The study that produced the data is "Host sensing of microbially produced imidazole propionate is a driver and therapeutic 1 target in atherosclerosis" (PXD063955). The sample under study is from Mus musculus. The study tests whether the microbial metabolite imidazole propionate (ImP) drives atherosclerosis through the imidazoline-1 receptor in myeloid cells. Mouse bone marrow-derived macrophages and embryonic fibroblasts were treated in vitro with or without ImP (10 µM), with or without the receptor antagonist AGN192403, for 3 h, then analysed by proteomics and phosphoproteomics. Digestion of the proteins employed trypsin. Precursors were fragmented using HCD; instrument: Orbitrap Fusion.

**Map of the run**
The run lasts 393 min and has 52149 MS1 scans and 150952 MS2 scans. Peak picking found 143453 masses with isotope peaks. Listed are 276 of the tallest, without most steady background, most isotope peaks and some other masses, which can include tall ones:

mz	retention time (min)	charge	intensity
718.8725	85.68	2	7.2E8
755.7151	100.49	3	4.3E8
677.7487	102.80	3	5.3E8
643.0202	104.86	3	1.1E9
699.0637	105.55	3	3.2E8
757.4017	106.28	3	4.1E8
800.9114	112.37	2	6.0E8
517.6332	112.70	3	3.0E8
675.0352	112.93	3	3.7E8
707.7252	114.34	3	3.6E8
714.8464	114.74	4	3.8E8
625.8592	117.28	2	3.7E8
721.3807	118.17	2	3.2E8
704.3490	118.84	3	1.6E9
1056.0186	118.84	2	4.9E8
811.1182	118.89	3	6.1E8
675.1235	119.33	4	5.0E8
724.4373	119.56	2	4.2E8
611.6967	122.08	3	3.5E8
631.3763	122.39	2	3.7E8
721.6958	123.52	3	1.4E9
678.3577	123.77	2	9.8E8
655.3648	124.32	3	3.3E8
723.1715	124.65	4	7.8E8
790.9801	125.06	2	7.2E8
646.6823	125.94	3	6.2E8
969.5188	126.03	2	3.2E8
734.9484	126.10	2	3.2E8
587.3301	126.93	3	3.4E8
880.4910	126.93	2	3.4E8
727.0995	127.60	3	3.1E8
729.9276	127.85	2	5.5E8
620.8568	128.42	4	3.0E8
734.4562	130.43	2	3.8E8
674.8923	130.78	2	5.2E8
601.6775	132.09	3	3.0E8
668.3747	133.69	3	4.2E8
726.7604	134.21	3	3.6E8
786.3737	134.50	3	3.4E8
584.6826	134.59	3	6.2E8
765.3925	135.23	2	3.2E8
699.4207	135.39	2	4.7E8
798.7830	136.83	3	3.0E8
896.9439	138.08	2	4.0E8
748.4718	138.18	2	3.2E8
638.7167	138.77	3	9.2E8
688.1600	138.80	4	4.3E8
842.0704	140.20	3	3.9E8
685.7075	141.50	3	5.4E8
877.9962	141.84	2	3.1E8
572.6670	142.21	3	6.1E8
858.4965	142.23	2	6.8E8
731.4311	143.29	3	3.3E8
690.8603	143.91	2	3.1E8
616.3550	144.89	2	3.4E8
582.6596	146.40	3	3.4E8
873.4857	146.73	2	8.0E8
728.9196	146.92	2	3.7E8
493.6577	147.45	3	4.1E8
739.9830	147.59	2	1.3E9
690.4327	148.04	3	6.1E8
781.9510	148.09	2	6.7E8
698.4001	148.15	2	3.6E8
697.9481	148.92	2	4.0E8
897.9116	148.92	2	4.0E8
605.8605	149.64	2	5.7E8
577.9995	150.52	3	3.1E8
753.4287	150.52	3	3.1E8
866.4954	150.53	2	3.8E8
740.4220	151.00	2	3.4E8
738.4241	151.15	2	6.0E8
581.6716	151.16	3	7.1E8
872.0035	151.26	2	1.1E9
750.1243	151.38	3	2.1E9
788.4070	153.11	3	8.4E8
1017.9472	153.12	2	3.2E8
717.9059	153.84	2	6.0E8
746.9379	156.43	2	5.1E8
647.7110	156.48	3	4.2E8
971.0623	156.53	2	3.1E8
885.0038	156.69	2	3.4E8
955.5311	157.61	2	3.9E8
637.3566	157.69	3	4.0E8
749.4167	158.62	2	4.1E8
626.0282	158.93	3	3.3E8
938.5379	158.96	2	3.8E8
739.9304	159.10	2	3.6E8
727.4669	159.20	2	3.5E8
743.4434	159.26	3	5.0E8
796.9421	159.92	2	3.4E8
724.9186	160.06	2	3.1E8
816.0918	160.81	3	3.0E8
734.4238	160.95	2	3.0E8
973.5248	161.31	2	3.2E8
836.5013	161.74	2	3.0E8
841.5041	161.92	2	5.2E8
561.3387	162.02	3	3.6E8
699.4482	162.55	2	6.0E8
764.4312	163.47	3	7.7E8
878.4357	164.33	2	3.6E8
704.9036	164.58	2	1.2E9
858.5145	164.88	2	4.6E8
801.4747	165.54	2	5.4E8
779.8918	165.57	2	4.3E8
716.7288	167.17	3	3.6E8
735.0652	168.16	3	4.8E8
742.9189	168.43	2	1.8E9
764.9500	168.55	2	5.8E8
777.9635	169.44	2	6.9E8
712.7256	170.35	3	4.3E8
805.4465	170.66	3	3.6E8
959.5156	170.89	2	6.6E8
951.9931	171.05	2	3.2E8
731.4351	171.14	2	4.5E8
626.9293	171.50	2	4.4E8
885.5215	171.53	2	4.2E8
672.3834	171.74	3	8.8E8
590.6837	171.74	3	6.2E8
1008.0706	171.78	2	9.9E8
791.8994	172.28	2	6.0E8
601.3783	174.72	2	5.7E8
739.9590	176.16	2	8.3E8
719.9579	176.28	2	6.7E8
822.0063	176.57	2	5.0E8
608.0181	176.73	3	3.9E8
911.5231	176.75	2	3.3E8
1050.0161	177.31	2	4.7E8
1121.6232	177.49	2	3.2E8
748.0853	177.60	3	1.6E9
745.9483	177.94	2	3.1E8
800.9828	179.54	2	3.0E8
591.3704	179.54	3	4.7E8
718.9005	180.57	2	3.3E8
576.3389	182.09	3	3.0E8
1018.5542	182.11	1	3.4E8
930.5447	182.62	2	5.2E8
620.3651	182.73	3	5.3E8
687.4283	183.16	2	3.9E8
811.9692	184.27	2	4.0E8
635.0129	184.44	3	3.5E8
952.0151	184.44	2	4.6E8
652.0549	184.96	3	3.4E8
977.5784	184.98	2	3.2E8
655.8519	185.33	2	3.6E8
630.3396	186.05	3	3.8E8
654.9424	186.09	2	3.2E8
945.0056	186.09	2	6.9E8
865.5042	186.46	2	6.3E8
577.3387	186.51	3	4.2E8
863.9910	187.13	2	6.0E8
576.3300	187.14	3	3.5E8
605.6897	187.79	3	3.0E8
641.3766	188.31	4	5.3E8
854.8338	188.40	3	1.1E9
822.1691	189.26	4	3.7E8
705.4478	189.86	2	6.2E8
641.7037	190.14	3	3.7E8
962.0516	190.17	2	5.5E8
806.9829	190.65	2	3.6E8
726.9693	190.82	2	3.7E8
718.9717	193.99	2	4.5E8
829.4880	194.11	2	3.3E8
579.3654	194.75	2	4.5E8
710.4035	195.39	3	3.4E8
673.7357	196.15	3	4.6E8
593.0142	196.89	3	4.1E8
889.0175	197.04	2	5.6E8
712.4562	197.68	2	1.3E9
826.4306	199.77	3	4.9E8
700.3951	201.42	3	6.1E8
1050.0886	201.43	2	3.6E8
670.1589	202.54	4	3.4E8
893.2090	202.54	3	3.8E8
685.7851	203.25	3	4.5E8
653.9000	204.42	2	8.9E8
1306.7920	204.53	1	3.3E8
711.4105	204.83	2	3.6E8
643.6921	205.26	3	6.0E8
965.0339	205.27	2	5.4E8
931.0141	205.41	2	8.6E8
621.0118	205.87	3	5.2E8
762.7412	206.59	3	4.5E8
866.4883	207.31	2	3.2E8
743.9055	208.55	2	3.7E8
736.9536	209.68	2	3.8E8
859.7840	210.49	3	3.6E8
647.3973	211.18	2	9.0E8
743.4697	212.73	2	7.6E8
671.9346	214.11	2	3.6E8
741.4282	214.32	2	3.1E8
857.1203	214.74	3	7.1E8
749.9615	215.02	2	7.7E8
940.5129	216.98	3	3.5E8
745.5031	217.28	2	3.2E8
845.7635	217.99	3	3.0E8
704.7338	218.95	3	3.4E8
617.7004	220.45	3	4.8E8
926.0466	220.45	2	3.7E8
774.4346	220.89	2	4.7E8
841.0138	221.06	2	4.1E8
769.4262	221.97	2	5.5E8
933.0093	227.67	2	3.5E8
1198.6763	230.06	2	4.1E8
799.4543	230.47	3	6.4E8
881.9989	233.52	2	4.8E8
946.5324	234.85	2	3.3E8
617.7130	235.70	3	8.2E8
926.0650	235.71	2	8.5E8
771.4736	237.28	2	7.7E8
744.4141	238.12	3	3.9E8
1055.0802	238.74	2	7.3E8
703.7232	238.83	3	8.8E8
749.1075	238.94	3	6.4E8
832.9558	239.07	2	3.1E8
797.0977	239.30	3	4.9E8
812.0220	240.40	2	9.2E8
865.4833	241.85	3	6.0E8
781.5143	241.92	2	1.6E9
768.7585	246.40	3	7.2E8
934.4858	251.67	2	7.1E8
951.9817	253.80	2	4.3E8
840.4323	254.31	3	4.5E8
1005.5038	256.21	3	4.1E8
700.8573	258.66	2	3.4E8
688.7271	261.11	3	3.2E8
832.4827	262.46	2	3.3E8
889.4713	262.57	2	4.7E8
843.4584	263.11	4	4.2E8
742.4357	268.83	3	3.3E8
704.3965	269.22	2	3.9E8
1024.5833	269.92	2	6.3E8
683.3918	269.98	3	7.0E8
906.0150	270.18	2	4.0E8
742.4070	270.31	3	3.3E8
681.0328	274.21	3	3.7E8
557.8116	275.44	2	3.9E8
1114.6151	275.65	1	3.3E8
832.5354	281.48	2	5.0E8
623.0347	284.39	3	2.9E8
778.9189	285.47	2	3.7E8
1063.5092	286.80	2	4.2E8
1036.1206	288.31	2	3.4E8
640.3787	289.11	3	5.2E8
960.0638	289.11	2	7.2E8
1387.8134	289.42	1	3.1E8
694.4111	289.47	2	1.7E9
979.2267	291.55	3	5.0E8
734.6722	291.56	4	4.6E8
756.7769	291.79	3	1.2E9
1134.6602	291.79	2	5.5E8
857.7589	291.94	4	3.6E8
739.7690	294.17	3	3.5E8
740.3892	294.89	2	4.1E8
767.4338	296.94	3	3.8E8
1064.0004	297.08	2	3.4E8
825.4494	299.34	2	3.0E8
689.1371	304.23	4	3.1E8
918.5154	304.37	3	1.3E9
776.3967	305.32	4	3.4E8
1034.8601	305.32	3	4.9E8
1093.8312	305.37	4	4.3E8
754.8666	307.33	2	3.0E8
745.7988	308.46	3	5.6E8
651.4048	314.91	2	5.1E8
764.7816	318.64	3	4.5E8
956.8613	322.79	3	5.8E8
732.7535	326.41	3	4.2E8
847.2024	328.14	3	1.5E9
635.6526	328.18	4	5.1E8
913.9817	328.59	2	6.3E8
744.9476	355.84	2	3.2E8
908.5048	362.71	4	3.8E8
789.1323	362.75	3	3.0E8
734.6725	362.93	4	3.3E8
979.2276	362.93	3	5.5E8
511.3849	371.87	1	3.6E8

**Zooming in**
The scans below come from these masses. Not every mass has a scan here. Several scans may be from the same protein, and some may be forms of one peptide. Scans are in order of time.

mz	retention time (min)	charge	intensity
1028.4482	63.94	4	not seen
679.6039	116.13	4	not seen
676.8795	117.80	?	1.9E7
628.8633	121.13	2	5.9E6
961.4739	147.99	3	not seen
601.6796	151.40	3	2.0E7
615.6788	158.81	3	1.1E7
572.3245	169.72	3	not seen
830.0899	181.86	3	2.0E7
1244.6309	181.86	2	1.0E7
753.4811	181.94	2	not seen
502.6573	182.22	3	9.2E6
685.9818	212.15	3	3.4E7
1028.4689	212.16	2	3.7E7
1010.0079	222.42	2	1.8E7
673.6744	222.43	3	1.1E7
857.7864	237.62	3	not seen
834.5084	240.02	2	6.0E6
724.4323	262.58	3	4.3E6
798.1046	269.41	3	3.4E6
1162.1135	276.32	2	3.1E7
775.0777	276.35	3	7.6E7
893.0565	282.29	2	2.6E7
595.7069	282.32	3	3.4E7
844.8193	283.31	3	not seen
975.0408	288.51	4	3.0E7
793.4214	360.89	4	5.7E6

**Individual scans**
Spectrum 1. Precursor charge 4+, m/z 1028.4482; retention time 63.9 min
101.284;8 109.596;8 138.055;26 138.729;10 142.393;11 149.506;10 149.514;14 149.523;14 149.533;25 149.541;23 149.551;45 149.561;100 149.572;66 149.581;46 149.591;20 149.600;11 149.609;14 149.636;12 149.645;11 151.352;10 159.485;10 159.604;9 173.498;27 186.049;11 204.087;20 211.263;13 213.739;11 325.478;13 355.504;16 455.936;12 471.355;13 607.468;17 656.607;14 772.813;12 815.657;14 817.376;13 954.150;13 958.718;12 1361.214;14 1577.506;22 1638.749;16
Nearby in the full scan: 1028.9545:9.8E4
Rank 1: not identified

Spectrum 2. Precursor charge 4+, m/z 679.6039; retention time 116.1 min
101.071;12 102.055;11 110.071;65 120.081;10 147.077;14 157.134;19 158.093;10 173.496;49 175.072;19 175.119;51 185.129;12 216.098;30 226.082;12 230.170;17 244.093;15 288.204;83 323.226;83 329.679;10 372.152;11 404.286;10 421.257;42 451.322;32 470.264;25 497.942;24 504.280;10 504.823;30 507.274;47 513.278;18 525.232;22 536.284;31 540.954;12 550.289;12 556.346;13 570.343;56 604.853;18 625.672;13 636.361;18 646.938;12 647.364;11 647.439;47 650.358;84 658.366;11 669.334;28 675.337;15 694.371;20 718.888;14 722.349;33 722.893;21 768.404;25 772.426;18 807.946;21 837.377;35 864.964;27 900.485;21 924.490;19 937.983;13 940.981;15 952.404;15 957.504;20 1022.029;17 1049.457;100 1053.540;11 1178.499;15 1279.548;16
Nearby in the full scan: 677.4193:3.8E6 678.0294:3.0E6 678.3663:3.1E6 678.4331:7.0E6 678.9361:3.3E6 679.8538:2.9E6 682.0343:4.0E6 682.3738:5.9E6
Rank 1: (+304.21)-SSSQVALENANAVSEGVVHEDLR
P(correct): 0.85
Other candidates: something unlisted (0.15)
Fragment annotation: 175.119 is y1 +R, 288.204 is y2 +L, 669.334 is y5 +HED, 768.404 is y6 +V, 924.490 is y8 +GV, 1053.540 is y9 +E, 694.371 is b4, 158.093 is y1-17, 101.071 is Q immonium, 102.055 is E immonium, 110.071 is H immonium

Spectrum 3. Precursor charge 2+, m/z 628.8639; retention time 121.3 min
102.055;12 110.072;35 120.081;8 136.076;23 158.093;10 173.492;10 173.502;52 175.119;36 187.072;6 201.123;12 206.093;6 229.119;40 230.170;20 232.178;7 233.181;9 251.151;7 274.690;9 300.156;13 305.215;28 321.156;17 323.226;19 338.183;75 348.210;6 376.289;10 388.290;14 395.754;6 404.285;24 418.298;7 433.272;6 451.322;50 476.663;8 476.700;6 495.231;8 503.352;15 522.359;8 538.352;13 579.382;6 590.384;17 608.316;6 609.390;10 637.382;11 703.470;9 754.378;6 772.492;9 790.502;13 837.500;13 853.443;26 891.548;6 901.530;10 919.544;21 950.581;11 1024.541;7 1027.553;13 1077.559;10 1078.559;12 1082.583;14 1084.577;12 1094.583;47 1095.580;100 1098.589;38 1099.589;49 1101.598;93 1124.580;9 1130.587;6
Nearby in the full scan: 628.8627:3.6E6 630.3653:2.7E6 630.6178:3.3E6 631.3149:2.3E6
Rank 1: (+304.21)-VVSLSEYR
P(correct): 0.99
Fragment annotation: 175.119 is y1 +R, 338.183 is y2 +Y, 754.378 is y6, 853.443 is y7 +V, 404.285 is b1 +(+304.21)-V, 503.352 is b2 +V, 590.384 is b3 +S, 703.470 is b4 +L, 790.502 is b5 +S, 919.544 is b6 +E, 158.093 is y1-17, 321.156 is y2-17, 772.492 is b5-18, 901.530 is b6-18, 376.289 is a1, 891.548 is a6, 102.055 is E immonium, 136.076 is Y immonium, 305.215 is whole tag

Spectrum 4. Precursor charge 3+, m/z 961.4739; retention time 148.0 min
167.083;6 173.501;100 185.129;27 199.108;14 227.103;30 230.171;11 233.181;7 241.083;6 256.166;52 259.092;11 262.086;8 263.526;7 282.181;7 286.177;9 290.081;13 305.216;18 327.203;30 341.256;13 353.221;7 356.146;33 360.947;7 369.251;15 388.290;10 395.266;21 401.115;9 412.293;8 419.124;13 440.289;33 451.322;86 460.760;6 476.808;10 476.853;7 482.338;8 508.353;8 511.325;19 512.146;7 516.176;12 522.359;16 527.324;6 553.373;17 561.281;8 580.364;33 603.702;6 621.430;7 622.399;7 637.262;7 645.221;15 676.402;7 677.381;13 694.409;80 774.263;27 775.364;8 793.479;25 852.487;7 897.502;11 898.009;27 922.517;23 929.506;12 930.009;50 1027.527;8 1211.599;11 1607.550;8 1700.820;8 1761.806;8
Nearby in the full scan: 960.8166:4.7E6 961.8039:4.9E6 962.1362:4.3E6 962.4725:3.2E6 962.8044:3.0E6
Rank 1: LAALALASSENSSTPEEC(+57.02)EEVNEK(+304.21)
P(correct): 0.90
Fragment annotation: 451.322 is y1 +K(+304.21), 580.364 is y2 +E, 694.409 is y3 +N, 793.479 is y4 +V, 922.517 is y5 +E, 1211.599 is y7 +C(+57.02)E, 185.129 is b2 +LA, 256.166 is b3 +A, 369.251 is b4 +L, 440.289 is b5 +A, 553.373 is b6 +L, 676.402 is y3-18, 677.381 is y3-17, 775.364 is y10-17^2, 341.256 is a4, 412.293 is a5, 327.203 is int(AALA), 356.146 is int(PEE), 401.115 is int(EEC(+57.02)-18), 419.124 is int(EEC(+57.02)), 516.176 is int(PEEC(+57.02)), 645.221 is int(PEEC(+57.02)E), 774.263 is int(PEEC(+57.02)EE), 305.216 is whole tag

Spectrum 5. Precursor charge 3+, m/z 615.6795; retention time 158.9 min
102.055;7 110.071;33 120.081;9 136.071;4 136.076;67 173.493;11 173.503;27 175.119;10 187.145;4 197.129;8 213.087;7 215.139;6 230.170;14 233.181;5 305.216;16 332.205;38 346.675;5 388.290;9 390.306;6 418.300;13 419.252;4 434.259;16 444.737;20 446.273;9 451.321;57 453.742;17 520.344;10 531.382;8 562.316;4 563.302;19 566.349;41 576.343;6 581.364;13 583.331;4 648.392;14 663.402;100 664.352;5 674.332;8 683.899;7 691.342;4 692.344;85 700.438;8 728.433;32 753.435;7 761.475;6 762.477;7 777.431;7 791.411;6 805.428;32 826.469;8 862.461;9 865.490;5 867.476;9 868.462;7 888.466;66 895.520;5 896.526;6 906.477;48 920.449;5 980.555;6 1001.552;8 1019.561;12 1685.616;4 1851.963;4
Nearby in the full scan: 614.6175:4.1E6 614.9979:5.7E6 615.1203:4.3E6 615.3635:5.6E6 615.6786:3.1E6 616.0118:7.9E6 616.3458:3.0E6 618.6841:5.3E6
Rank 1: (+304.21)-EEEITLYPDK(+304.21)
P(correct): 0.99
Fragment annotation: 451.321 is y1 +K(+304.21), 566.349 is y2 +D, 663.402 is y3 +P, 332.205 is y3^2, 826.469 is y4 +Y, 434.259 is b1 +(+304.21)-E, 563.302 is b2 +E, 692.344 is b3 +E, 805.428 is b4 +I, 906.477 is b5 +T, 1019.561 is b6 +L, 674.332 is b3-18, 888.466 is b5-18, 1001.552 is b6-18, 664.352 is a3, 777.431 is a4, 187.145 is int(IT-28), 197.129 is int(IT-18), 213.087 is int(PD), 215.139 is int(IT), 102.055 is E immonium, 136.076 is Y immonium, 305.216 is whole tag

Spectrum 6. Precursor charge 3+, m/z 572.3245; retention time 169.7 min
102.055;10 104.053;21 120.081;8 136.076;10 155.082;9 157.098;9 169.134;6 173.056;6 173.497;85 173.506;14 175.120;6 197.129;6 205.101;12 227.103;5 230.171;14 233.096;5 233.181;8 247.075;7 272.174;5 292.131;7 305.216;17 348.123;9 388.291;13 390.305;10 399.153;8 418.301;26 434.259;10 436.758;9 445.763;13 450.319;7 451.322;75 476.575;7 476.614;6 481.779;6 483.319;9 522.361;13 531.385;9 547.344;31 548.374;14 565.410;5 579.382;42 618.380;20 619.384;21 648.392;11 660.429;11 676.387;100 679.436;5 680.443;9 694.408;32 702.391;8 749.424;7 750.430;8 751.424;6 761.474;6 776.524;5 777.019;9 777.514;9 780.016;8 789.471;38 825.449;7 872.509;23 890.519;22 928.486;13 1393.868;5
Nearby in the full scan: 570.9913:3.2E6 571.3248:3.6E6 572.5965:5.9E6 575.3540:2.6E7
Rank 1: (+304.21)-LEEITMDGAK(+304.21)
P(correct): 0.99
Fragment annotation: 451.322 is y1 +K(+304.21), 522.361 is y2 +A, 579.382 is y3 +G, 694.408 is y4 +D, 825.449 is y5 +M, 418.301 is b1 +(+304.21)-L, 547.344 is b2 +E, 676.387 is b3 +E, 789.471 is b4 +I, 890.519 is b5 +T, 872.509 is b5-18, 390.305 is a1, 648.392 is a3, 761.474 is a4, 173.056 is int(DG), 205.101 is int(TM-28), 233.096 is int(TM), 247.075 is int(MD), 348.123 is int(TMD), 102.055 is E immonium, 104.053 is M immonium, 305.216 is whole tag

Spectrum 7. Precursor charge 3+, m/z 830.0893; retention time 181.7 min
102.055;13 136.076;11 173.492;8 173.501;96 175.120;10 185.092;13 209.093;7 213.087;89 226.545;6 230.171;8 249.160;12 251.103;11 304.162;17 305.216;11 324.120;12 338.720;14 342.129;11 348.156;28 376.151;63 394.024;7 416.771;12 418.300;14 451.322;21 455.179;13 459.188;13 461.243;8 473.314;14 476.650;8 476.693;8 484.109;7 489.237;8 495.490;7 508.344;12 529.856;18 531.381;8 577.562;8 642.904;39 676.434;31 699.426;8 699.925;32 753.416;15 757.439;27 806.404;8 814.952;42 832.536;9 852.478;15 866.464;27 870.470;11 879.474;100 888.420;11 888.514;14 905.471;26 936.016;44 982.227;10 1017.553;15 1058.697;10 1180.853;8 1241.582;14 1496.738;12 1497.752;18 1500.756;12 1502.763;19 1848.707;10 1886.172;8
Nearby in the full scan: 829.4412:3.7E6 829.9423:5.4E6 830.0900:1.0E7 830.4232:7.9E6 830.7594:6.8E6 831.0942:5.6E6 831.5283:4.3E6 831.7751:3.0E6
Rank 1: (+42.01)-AEPDYIEDDNPELIRPQK(+304.21)
P(correct): 0.99
Fragment annotation: 451.322 is y1 +K(+304.21), 676.434 is y3 +PQ, 338.720 is y3^2, 832.536 is y4 +R, 416.771 is y4^2, 473.314 is y5^2 +I, 1058.697 is y6 +L, 529.856 is y6^2, 642.904 is y8^2 +PE, 699.925 is y9^2 +N, 757.439 is y10^2 +D, 814.952 is y11^2 +D, 879.474 is y12^2 +E, 936.016 is y13^2 +I, 1017.553 is y14^2 +Y, 455.179 is b4, 870.470 is y12-18^2, 324.120 is int(EPD-18), 342.129 is int(EPD), 376.151 is int(PDY), 489.237 is int(PDYI), 102.055 is E immonium, 136.076 is Y immonium, 305.216 is whole tag
Apparently also in the isolation window: (+304.21)-LYGDVPYIEER (2+, m/z 829.45): 175.120 is y1, 304.162 is y2, 753.416 is b4, 806.404 is y6, 852.478 is b5, 905.471 is y7

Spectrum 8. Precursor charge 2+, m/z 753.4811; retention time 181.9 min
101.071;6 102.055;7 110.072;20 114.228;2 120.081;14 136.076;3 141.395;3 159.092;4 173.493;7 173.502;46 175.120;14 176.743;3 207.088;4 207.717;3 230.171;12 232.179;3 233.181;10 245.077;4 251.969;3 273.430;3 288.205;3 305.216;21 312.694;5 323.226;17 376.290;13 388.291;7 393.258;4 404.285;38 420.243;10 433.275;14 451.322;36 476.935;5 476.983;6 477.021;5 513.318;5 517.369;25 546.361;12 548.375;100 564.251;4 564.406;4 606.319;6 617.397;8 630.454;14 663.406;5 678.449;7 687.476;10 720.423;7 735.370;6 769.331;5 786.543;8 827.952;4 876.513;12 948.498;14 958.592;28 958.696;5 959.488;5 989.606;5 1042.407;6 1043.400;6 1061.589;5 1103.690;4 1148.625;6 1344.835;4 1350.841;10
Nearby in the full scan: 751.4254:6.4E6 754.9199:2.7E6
Rank 1: (+304.21)-VLLGVGDPK(+304.21)
P(correct): 0.99
Fragment annotation: 451.322 is y1 +K(+304.21), 548.375 is y2 +P, 663.406 is y3 +D, 720.423 is y4 +G, 876.513 is y6 +GV, 989.606 is y7 +L, 404.285 is b1 +(+304.21)-V, 517.369 is b2 +L, 630.454 is b3 +L, 687.476 is b4 +G, 786.543 is b5 +V, 958.592 is b7 +GD, 376.290 is a1, 305.216 is whole tag

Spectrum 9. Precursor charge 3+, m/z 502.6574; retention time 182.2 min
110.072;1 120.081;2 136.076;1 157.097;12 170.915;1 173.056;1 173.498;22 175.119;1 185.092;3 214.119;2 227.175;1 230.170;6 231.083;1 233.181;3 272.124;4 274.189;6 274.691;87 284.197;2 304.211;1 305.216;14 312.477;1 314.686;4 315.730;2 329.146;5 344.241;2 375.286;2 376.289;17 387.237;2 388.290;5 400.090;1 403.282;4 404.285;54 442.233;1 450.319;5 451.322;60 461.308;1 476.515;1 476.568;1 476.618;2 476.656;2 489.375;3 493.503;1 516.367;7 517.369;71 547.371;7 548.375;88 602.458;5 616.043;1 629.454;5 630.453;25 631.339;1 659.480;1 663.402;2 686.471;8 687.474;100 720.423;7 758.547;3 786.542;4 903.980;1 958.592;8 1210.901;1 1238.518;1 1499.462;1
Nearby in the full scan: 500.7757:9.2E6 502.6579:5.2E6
The same neutral mass as scan 8, in a different charge state and at about the same time. Shared peaks include that scan's b3, b4, b5, b7, y1, y2, y3 and y4.
Rank 1: (+304.21)-VLLGVGDPK(+304.21)
P(correct): 0.99
Fragment annotation: 451.322 is y1 +K(+304.21), 548.375 is y2 +P, 274.691 is y2^2, 663.402 is y3 +D, 720.423 is y4 +G, 404.285 is b1 +(+304.21)-V, 517.369 is b2 +L, 630.453 is b3 +L, 687.474 is b4 +G, 786.542 is b5 +V, 958.592 is b7 +GD, 376.289 is a1, 489.375 is a2, 602.458 is a3, 659.480 is a4, 758.547 is a5, 157.097 is int(GV), 173.056 is int(GD), 214.119 is int(GVG), 227.175 is int(LL), 272.124 is int(VGD), 284.197 is int(LLG), 329.146 is int(GVGD), 305.216 is whole tag

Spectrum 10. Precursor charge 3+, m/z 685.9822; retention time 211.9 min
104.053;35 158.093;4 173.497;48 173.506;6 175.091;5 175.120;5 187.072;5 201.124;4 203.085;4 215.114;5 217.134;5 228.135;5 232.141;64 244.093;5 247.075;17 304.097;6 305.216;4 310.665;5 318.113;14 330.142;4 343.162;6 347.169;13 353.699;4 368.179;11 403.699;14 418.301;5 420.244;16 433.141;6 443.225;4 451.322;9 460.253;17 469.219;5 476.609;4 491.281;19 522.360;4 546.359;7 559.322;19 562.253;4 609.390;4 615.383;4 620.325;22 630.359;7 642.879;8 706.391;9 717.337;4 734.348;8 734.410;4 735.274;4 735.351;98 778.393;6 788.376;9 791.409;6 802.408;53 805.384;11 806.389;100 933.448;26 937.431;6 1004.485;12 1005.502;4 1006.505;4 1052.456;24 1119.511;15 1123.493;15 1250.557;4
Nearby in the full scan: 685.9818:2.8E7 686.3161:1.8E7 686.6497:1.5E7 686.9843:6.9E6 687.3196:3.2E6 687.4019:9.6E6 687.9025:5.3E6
Rank 1: (+304.21)-DAEDAMDAMDGAVLDGR
P(correct): 0.99
Fragment annotation: 175.120 is y1 +R, 232.141 is y2 +G, 347.169 is y3 +D, 460.253 is y4 +L, 559.322 is y5 +V, 630.359 is y6 +A, 802.408 is y8 +DG, 933.448 is y9 +M, 1004.485 is y10 +A, 1119.511 is y11 +D, 1250.557 is y12 +M, 420.244 is b1 +(+304.21)-D, 491.281 is b2 +A, 620.325 is b3 +E, 735.351 is b4 +D, 806.389 is b5 +A, 937.431 is b6 +M, 1052.456 is b7 +D, 1123.493 is b8 +A, 158.093 is y1-17, 215.114 is y2-17, 330.142 is y3-17, 443.225 is y4-17, 717.337 is b4-18, 788.376 is b5-18, 778.393 is a5, 175.091 is int(AM-28), 187.072 is int(DA), 203.085 is int(AM), 228.135 is int(GAV), 244.093 is int(DGA), 247.075 is int(MD), 304.097 is int(MDG), 318.113 is int(DAM), 343.162 is int(DGAV), 433.141 is int(DAMD), 104.053 is M immonium, 305.216 is whole tag

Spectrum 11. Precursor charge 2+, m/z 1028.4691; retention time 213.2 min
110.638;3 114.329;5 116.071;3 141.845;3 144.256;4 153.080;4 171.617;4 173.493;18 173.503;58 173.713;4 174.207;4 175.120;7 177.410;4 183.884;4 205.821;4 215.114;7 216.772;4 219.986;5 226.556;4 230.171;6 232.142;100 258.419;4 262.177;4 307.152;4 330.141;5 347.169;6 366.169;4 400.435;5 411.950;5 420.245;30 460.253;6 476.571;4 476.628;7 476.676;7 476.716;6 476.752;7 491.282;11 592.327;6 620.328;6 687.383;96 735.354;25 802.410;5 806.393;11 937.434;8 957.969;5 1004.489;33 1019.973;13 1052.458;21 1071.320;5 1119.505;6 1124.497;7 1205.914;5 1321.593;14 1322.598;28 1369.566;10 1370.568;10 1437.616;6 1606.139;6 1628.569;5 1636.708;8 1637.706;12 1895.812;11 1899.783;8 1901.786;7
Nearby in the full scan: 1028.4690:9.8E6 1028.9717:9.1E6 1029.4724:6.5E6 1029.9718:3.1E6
The same neutral mass as scan 10, at another charge. Recurring here: that scan's b7, y1, y2, y3, y4, y8, y10 and y11.
Rank 1: (+304.21)-DAEDAMDAMDGAVLDGR
P(correct): 0.99
Fragment annotation: 175.120 is y1 +R, 232.142 is y2 +G, 347.169 is y3 +D, 460.253 is y4 +L, 687.383 is y7 +GAV, 802.410 is y8 +D, 1004.489 is y10 +AM, 1119.505 is y11 +D, 1321.593 is y13 +AM, 1636.708 is y16 +AED, 420.245 is b1 +(+304.21)-D, 491.282 is b2 +A, 620.328 is b3 +E, 735.354 is b4 +D, 806.393 is b5 +A, 937.434 is b6 +M, 1052.458 is b7 +D, 1369.566 is b10 +AMD, 215.114 is y2-17, 330.141 is y3-17, 592.327 is a3, 1019.973 is parent-17^2, 1370.568 is b10 isotope, 1637.706 is y16 isotope

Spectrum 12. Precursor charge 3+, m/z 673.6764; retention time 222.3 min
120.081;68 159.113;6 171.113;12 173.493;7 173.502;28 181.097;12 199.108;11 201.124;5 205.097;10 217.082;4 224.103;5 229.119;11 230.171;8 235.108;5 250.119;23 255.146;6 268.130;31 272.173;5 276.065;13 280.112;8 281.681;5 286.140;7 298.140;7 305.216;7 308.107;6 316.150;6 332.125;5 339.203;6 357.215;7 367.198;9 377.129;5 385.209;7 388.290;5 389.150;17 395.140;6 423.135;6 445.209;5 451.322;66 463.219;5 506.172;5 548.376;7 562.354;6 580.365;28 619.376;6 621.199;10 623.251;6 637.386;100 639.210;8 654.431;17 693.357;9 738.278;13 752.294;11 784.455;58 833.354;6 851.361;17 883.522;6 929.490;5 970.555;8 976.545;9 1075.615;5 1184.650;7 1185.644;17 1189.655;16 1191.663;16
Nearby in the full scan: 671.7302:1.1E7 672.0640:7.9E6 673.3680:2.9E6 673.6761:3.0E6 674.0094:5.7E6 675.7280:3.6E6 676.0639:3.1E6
Rank 1: IDC(+57.02)FSEVPTSVFGEK(+304.21)
P(correct): 0.99
Fragment annotation: 451.322 is y1 +K(+304.21), 580.365 is y2 +E, 637.386 is y3 +G, 784.455 is y4 +F, 883.522 is y5 +V, 970.555 is y6 +S, 229.119 is b2 +ID, 389.150 is b3 +C(+57.02), 623.251 is b5 +FS, 752.294 is b6 +E, 851.361 is b7 +V, 562.354 is y2-18, 281.681 is y2-18^2, 619.376 is y3-18, 833.354 is b7-18, 201.124 is a2, 171.113 is int(PT-28), 181.097 is int(PT-18), 199.108 is int(PT), 205.097 is int(FG), 217.082 is int(SE), 235.108 is int(FS), 268.130 is int(PTS-18), 276.065 is int(DC(+57.02)), 280.112 is int(C(+57.02)F-28), 286.140 is int(PTS), 298.140 is int(SEV-18), 308.107 is int(C(+57.02)F), 316.150 is int(SEV), 377.129 is int(C(+57.02)FS-18), 385.209 is int(VPTS), 395.140 is int(C(+57.02)FS), 423.135 is int(DC(+57.02)F), 463.219 is int(FSEV), 120.081 is F immonium, 305.216 is whole tag

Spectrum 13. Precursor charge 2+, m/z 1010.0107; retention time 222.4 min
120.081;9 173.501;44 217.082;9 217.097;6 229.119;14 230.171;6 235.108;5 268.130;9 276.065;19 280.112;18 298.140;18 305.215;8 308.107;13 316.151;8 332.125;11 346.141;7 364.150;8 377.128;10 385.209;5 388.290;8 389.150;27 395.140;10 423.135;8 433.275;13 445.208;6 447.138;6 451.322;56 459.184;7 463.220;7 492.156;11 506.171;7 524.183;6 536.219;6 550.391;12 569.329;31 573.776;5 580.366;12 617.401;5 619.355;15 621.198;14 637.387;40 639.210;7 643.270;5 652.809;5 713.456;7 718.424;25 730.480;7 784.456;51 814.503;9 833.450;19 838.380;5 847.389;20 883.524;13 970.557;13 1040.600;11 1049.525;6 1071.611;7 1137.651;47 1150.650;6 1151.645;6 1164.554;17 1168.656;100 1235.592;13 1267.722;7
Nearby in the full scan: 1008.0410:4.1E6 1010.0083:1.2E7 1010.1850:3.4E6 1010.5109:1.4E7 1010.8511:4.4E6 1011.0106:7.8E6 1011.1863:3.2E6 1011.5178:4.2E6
Same neutral mass as scan 12, in a different charge state and at about the same time. Recurring here: scan 12's b2, b3, y1, y2, y3, y4, y5 and y6.
Rank 1: IDC(+57.02)FSEVPTSVFGEK(+304.21)
P(correct): 0.99
Fragment annotation: 451.322 is y1 +K(+304.21), 580.366 is y2 +E, 637.387 is y3 +G, 784.456 is y4 +F, 883.524 is y5 +V, 970.557 is y6 +S, 1071.611 is y7 +T, 1168.656 is y8 +P, 1267.722 is y9 +V, 229.119 is b2 +ID, 389.150 is b3 +C(+57.02), 536.219 is b4 +F, 1150.650 is y8-18, 298.140 is int(SEV-18), 316.151 is int(SEV), 346.141 is int(FSE-18), 364.150 is int(FSE), 377.128 is int(C(+57.02)FS-18), 385.209 is int(VPTS), 395.140 is int(C(+57.02)FS), 423.135 is int(DC(+57.02)F), 463.220 is int(FSEV), 524.183 is int(C(+57.02)FSE), 120.081 is F immonium, 305.215 is whole tag, 1151.645 is y8-18 isotope

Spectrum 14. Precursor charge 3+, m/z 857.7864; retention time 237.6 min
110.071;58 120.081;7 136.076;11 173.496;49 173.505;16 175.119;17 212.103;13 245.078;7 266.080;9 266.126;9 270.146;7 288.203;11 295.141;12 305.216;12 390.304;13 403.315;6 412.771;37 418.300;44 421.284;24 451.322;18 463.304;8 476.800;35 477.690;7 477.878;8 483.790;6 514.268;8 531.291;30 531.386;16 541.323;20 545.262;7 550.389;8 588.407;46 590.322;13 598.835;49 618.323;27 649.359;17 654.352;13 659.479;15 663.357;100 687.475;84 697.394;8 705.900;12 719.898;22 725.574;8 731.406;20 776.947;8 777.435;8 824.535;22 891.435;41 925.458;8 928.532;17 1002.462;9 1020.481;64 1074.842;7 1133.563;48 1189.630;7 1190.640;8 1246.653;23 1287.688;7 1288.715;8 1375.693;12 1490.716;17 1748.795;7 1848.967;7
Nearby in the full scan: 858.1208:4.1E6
Rank 1: (+304.21)-IIGVHQEDELLEC(+57.02)LSPATSR
P(correct): 0.99
Fragment annotation: 175.119 is y1 +R, 531.291 is y5, 618.323 is y6 +S, 731.406 is y7 +L, 891.435 is y8 +C(+57.02), 1020.481 is y9 +E, 1133.563 is y10 +L, 1246.653 is y11 +L, 1375.693 is y12 +E, 1490.716 is y13 +D, 418.300 is b1 +(+304.21)-I, 531.386 is b2 +I, 588.407 is b3 +G, 687.475 is b4 +V, 824.535 is b5 +H, 412.771 is b5^2, 476.800 is b6^2 +Q, 541.323 is b7^2 +E, 598.835 is b8^2 +D, 663.357 is b9^2 +E, 719.898 is b10^2 +L, 514.268 is y5-17, 1002.462 is y9-18, 590.322 is b8-17^2, 654.352 is b9-18^2, 390.304 is a1, 659.479 is a4, 245.078 is int(ED), 266.126 is int(HQ), 270.146 is int(PAT), 110.071 is H immonium, 305.216 is whole tag

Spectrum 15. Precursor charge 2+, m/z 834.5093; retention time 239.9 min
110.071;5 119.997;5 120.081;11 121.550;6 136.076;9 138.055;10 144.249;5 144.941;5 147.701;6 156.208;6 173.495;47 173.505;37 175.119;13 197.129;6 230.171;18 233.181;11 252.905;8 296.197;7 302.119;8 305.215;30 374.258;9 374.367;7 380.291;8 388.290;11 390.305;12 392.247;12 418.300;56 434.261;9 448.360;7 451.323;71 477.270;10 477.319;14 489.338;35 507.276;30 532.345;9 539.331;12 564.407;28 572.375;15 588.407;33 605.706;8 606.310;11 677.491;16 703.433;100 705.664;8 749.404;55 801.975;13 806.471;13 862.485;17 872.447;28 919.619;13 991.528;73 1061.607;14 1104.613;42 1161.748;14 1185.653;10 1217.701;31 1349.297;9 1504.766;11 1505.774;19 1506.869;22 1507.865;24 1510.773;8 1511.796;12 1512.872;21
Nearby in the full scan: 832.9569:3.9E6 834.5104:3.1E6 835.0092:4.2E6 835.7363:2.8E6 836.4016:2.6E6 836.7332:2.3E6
Rank 1: (+304.21)-SDLEIELLK(+304.21)
P(correct): 0.99
Fragment annotation: 451.323 is y1 +K(+304.21), 564.407 is y2 +L, 677.491 is y3 +L, 919.619 is y5 +IE, 1161.748 is y7 +LE, 392.247 is b1 +(+304.21)-S, 507.276 is b2 +D, 749.404 is b4 +LE, 862.485 is b5 +I, 991.528 is b6 +E, 1104.613 is b7 +L, 1217.701 is b8 +L, 572.375 is y7-18^2, 305.215 is whole tag

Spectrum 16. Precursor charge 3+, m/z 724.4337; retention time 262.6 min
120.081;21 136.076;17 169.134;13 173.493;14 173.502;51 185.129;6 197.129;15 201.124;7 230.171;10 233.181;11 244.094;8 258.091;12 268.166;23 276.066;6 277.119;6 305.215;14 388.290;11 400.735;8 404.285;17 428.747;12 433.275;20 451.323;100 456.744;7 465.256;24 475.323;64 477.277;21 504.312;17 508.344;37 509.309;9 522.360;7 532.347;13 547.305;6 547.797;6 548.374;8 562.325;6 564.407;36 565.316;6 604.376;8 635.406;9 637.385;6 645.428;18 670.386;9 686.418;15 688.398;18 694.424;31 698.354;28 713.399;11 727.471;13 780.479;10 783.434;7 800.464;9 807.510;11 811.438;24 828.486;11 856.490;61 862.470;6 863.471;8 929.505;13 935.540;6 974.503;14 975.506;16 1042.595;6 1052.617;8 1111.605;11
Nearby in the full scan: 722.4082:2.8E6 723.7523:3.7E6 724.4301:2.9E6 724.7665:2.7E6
Rank 1: (+304.21)-QAPSPAPVALQLWGK(+304.21)
P(correct): 0.99
Fragment annotation: 451.323 is y1 +K(+304.21), 508.344 is y2 +G, 694.424 is y3 +W, 807.510 is y4 +L, 433.275 is b1 +(+304.21)-Q, 504.312 is b2 +A, 688.398 is b4 +PS, 856.490 is b6 +PA, 1052.617 is b8 +PV, 670.386 is b4-18, 935.540 is b7-18, 268.166 is int(APV), 509.309 is int(PVALQ), 305.215 is whole tag

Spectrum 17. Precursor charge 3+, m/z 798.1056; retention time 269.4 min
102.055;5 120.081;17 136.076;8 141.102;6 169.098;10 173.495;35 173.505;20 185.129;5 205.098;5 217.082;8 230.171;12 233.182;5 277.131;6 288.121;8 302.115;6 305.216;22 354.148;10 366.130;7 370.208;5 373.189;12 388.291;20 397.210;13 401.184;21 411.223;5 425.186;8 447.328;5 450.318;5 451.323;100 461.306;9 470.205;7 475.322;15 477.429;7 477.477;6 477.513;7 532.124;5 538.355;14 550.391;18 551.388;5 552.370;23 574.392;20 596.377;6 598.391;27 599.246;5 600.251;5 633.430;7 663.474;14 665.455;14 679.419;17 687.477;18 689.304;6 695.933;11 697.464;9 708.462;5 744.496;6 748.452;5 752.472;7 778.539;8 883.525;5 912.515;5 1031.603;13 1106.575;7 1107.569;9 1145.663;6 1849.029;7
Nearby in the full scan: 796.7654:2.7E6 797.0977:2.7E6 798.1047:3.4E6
Rank 1: (+304.21)-GIVIGTGENSEFGEVFK(+304.21) with an M+1 precursor
P(correct): 0.95
Fragment annotation: 451.323 is y1 +K(+304.21), 598.391 is y2 +F, 697.464 is y3 +V, 883.525 is y5 +GE, 475.322 is b2 +(+304.21)-GI, 574.392 is b3 +V, 687.477 is b4 +I, 744.496 is b5 +G, 1031.603 is b8 +TGE, 1145.663 is b9 +N, 447.328 is a2, 288.121 is int(TGE), 102.055 is E immonium, 120.081 is F immonium, 305.216 is whole tag

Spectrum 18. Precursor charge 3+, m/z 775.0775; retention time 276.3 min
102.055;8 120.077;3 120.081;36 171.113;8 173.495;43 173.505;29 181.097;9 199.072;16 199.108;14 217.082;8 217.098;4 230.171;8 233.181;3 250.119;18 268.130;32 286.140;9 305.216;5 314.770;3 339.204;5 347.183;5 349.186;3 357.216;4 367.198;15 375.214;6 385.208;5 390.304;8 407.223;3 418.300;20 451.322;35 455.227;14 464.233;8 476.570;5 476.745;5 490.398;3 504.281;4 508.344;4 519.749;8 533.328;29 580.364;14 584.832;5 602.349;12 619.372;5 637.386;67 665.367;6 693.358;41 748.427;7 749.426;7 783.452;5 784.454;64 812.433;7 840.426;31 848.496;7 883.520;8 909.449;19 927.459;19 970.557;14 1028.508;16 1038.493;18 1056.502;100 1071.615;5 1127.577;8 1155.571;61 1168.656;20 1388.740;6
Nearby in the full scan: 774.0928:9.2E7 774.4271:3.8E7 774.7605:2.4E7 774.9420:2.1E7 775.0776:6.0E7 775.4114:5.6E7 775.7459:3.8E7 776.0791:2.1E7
Against scan 12, the neutral mass is about 304.20 Da heavier. Recurring here: that scan's y1, y2, y3, y4, y5 and y6. Shifted by that mass: that scan's b2 to 533.328, b3 to 693.358, b5 to 927.459, b6 to 1056.502, b7 to 1155.571.
Rank 1: (+304.21)-IDC(+57.02)FSEVPTSVFGEK(+304.21)
P(correct): 0.99
Fragment annotation: 451.322 is y1 +K(+304.21), 580.364 is y2 +E, 637.386 is y3 +G, 784.454 is y4 +F, 883.520 is y5 +V, 970.557 is y6 +S, 1168.656 is y8 +PT, 584.832 is y8^2, 418.300 is b1 +(+304.21)-I, 533.328 is b2 +D, 693.358 is b3 +C(+57.02), 840.426 is b4 +F, 927.459 is b5 +S, 1056.502 is b6 +E, 1155.571 is b7 +V, 619.372 is y3-18, 909.449 is b5-18, 1038.493 is b6-18, 390.304 is a1, 665.367 is a3, 812.433 is a4, 1028.508 is a6, 1127.577 is a7, 171.113 is int(PT-28), 181.097 is int(PT-18), 199.072 is int(SE-18), 199.108 is int(PT), 217.082 is int(SE), 268.130 is int(PTS-18), 286.140 is int(PTS), 385.208 is int(VPTS), 102.055 is E immonium, 120.081 is F immonium, 305.216 is whole tag

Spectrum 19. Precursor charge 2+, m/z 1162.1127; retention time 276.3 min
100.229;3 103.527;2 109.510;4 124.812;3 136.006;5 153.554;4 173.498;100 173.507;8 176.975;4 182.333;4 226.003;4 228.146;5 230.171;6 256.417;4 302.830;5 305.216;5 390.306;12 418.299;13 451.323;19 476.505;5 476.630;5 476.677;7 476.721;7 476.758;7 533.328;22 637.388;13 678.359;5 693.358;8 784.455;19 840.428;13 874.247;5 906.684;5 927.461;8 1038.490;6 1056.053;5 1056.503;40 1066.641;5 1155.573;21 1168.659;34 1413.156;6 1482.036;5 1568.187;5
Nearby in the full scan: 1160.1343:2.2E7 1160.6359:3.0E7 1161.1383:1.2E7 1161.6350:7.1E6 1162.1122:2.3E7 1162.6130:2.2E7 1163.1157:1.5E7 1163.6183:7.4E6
Same neutral mass as scan 18, at another charge and at about the same time. Recurring here: scan 18's b4, b5, b6, b7, y1, y3, y4 and y8.
Rank 1: (+304.21)-IDC(+57.02)FSEVPTSVFGEK(+304.21)
P(correct): 0.99
Fragment annotation: 451.323 is y1 +K(+304.21), 637.388 is y3 +GE, 784.455 is y4 +F, 1168.659 is y8, 418.299 is b1 +(+304.21)-I, 533.328 is b2 +D, 693.358 is b3 +C(+57.02), 840.428 is b4 +F, 927.461 is b5 +S, 1056.503 is b6 +E, 1155.573 is b7 +V, 1038.490 is b6-18, 390.306 is a1, 305.216 is whole tag

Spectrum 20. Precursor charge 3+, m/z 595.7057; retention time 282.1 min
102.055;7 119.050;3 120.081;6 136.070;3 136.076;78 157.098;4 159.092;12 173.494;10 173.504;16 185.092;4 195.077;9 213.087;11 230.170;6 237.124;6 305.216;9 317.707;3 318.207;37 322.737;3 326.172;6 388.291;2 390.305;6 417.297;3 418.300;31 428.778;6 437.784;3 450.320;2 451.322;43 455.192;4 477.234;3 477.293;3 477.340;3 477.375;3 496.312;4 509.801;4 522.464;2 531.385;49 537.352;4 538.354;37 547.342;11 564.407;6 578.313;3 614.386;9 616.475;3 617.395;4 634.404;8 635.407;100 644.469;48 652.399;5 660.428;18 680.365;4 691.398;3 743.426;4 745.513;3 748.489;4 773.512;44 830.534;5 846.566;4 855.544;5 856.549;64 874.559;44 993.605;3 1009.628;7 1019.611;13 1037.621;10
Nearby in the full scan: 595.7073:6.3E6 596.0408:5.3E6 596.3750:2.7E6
Rank 1: (+304.21)-LLLETYLPSK(+304.21)
P(correct): 0.99
Fragment annotation: 451.322 is y1 +K(+304.21), 538.354 is y2 +S, 635.407 is y3 +P, 318.207 is y3^2, 748.489 is y4 +L, 418.300 is b1 +(+304.21)-L, 531.385 is b2 +L, 644.469 is b3 +L, 773.512 is b4 +E, 874.559 is b5 +T, 1037.621 is b6 +Y, 617.395 is y3-18, 856.549 is b5-18, 1019.611 is b6-18, 390.305 is a1, 616.475 is a3, 745.513 is a4, 846.566 is a5, 1009.628 is a6, 157.098 is int(PS-28), 185.092 is int(PS), 102.055 is E immonium, 136.076 is Y immonium, 305.216 is whole tag

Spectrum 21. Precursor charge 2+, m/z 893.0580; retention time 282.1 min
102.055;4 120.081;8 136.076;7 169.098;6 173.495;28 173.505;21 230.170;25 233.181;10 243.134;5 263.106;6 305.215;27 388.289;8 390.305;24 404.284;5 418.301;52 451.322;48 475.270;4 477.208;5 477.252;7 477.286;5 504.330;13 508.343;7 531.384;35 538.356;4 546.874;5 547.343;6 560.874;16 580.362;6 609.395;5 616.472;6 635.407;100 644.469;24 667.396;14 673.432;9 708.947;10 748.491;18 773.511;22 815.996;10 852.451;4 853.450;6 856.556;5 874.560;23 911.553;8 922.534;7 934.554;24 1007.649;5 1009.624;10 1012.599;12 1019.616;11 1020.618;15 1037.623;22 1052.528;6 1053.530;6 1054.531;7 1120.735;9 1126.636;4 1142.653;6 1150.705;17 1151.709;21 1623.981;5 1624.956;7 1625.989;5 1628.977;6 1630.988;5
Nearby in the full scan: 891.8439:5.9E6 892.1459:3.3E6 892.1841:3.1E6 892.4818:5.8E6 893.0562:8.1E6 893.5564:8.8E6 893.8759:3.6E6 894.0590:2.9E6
Same neutral mass as scan 20, at another charge and at about the same time. The peaks in common include scan 20's b3, b4, b5, b6, y1, y2, y3 and y4.
Rank 1: (+304.21)-LLLETYLPSK(+304.21)
P(correct): 0.99
Fragment annotation: 451.322 is y1 +K(+304.21), 538.356 is y2 +S, 635.407 is y3 +P, 748.491 is y4 +L, 911.553 is y5 +Y, 1012.599 is y6 +T, 418.301 is b1 +(+304.21)-L, 531.384 is b2 +L, 644.469 is b3 +L, 773.511 is b4 +E, 874.560 is b5 +T, 1037.623 is b6 +Y, 1150.705 is b7 +L, 856.556 is b5-18, 1019.616 is b6-18, 390.305 is a1, 616.472 is a3, 1009.624 is a6, 243.134 is int(LE), 102.055 is E immonium, 136.076 is Y immonium, 305.215 is whole tag, 1151.709 is b7 isotope

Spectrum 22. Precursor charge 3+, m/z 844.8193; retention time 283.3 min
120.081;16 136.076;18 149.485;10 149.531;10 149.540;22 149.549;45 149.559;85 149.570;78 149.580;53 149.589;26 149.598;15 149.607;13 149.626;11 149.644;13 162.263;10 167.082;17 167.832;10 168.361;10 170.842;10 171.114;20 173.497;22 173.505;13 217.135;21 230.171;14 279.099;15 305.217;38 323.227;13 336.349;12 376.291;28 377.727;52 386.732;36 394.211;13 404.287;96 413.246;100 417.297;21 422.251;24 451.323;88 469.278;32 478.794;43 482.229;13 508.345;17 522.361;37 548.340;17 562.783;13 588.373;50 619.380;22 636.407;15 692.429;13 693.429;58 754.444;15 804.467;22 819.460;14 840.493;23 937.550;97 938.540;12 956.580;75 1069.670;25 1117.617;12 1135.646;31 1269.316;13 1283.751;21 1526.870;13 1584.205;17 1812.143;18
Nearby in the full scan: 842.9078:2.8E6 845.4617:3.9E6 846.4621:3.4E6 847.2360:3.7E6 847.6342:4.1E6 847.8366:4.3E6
Rank 1: (+304.21)-VPSPSALLVDNPTPFGNAK(+304.21)
P(correct): 0.99
Fragment annotation: 451.323 is y1 +K(+304.21), 522.361 is y2 +A, 636.407 is y3 +N, 693.429 is y4 +G, 840.493 is y5 +F, 937.550 is y6 +P, 469.278 is y6^2, 1135.646 is y8 +PT, 404.287 is b1 +(+304.21)-V, 588.373 is b3 +PS, 956.580 is b7, 1069.670 is b8 +L, 1283.751 is b10 +VD, 619.380 is y3-17, 754.444 is b5-18, 376.291 is a1, 120.081 is F immonium, 305.217 is whole tag

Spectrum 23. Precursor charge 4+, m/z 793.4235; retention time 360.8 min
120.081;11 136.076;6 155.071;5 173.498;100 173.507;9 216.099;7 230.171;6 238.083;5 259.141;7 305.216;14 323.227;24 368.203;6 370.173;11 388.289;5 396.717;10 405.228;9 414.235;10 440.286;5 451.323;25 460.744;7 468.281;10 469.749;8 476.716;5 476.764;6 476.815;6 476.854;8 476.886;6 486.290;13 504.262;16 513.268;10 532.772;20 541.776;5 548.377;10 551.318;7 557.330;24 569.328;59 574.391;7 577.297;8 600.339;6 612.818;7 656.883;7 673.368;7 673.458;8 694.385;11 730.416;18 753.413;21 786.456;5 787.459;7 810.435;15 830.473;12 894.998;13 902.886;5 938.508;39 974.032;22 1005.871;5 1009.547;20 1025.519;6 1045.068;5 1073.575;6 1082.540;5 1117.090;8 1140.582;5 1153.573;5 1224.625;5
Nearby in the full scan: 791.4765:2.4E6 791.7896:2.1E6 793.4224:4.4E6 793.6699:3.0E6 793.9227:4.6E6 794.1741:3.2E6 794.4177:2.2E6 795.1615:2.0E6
Rank 1: (+304.21)-IQHMHMAATLIEAM(+15.99)FK(+304.21)M(+15.99)RQSR
P(correct): 0.60
Other candidates: something unlisted (0.40)
Fragment annotation: 810.435 is y10^2, 974.032 is y13^2 +TLI, 1009.547 is y14^2 +A, 673.368 is y14^3, 1045.068 is y15^2 +A, 1082.540 is b6, 541.776 is b6^2, 1153.573 is b7 +A, 577.297 is b7^2, 1224.625 is b8 +A, 612.818 is b8^2, 532.772 is b6-18^2, 120.081 is F immonium, 305.216 is whole tag

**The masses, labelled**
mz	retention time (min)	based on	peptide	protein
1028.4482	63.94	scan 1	unknown	-
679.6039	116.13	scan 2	(+304.21)-SSSQVALENANAVSEGVVHEDLR	Nop56
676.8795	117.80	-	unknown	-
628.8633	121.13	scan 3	(+304.21)-VVSLSEYR	Nop56
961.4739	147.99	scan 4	LAALALASSENSSTPEEC(+57.02)EEVNEK(+304.21)	Nop56
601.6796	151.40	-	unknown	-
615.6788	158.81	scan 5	(+304.21)-EEEITLYPDK(+304.21)	Usp7
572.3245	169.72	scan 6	(+304.21)-LEEITMDGAK(+304.21)	Nop56
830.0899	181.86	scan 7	(+42.01)-AEPDYIEDDNPELIRPQK(+304.21)	Fam107b
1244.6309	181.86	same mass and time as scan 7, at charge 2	(+42.01)-AEPDYIEDDNPELIRPQK(+304.21)	Fam107b
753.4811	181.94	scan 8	(+304.21)-VLLGVGDPK(+304.21)	Nop56
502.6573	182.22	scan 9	(+304.21)-VLLGVGDPK(+304.21)	Nop56
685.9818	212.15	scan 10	(+304.21)-DAEDAMDAMDGAVLDGR	Srsf2
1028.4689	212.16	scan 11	(+304.21)-DAEDAMDAMDGAVLDGR	Srsf2
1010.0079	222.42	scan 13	IDC(+57.02)FSEVPTSVFGEK(+304.21)	Nop56
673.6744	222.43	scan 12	IDC(+57.02)FSEVPTSVFGEK(+304.21)	Nop56
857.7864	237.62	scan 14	(+304.21)-IIGVHQEDELLEC(+57.02)LSPATSR	Usp7
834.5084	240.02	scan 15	(+304.21)-SDLEIELLK(+304.21)	Fam107b
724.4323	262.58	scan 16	(+304.21)-QAPSPAPVALQLWGK(+304.21)	Sh3bp4
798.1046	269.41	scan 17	(+304.21)-GIVIGTGENSEFGEVFK(+304.21) with an M+1 precursor	Atp2c1
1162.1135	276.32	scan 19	(+304.21)-IDC(+57.02)FSEVPTSVFGEK(+304.21)	Nop56
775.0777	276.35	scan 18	(+304.21)-IDC(+57.02)FSEVPTSVFGEK(+304.21)	Nop56
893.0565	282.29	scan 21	(+304.21)-LLLETYLPSK(+304.21)	Nop56
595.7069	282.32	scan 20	(+304.21)-LLLETYLPSK(+304.21)	Nop56
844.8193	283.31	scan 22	(+304.21)-VPSPSALLVDNPTPFGNAK(+304.21)	Sh3bp4
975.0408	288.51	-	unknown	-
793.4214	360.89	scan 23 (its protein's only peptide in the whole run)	(+304.21)-IQHMHMAATLIEAM(+15.99)FK(+304.21)M(+15.99)RQSR (uncertain)	Aspm, if the peptide is right (rests on one peptide)

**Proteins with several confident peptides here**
- Scans 2, 3, 4, 6, 8, 9, 12, 13, 18, 19, 20 and 21: 7 peptides of Nucleolar protein 56 (Nop56, Q9D6Z1). These scans cover residues 55-87, 91-99, 231-240, 271-278, 382-396 and 454-477 of its 580 residues.
- Scans 5 and 14: 2 peptides of Ubiquitin carboxyl-terminal hydrolase 7 (Usp7, Q6A4J8). These scans cover residues 906-915 and 950-969 of its 1103 residues.
- Scans 7 and 15: 2 peptides of Protein FAM107B (Fam107b, Q3TGF2). These scans cover residues 2-19 and 78-86 of its 131 residues.
- Scans 16 and 22: 2 peptides of SH3 domain-binding protein 4 (Sh3bp4, Q921I6). These scans cover residues 40-58 and 511-525 of its 962 residues.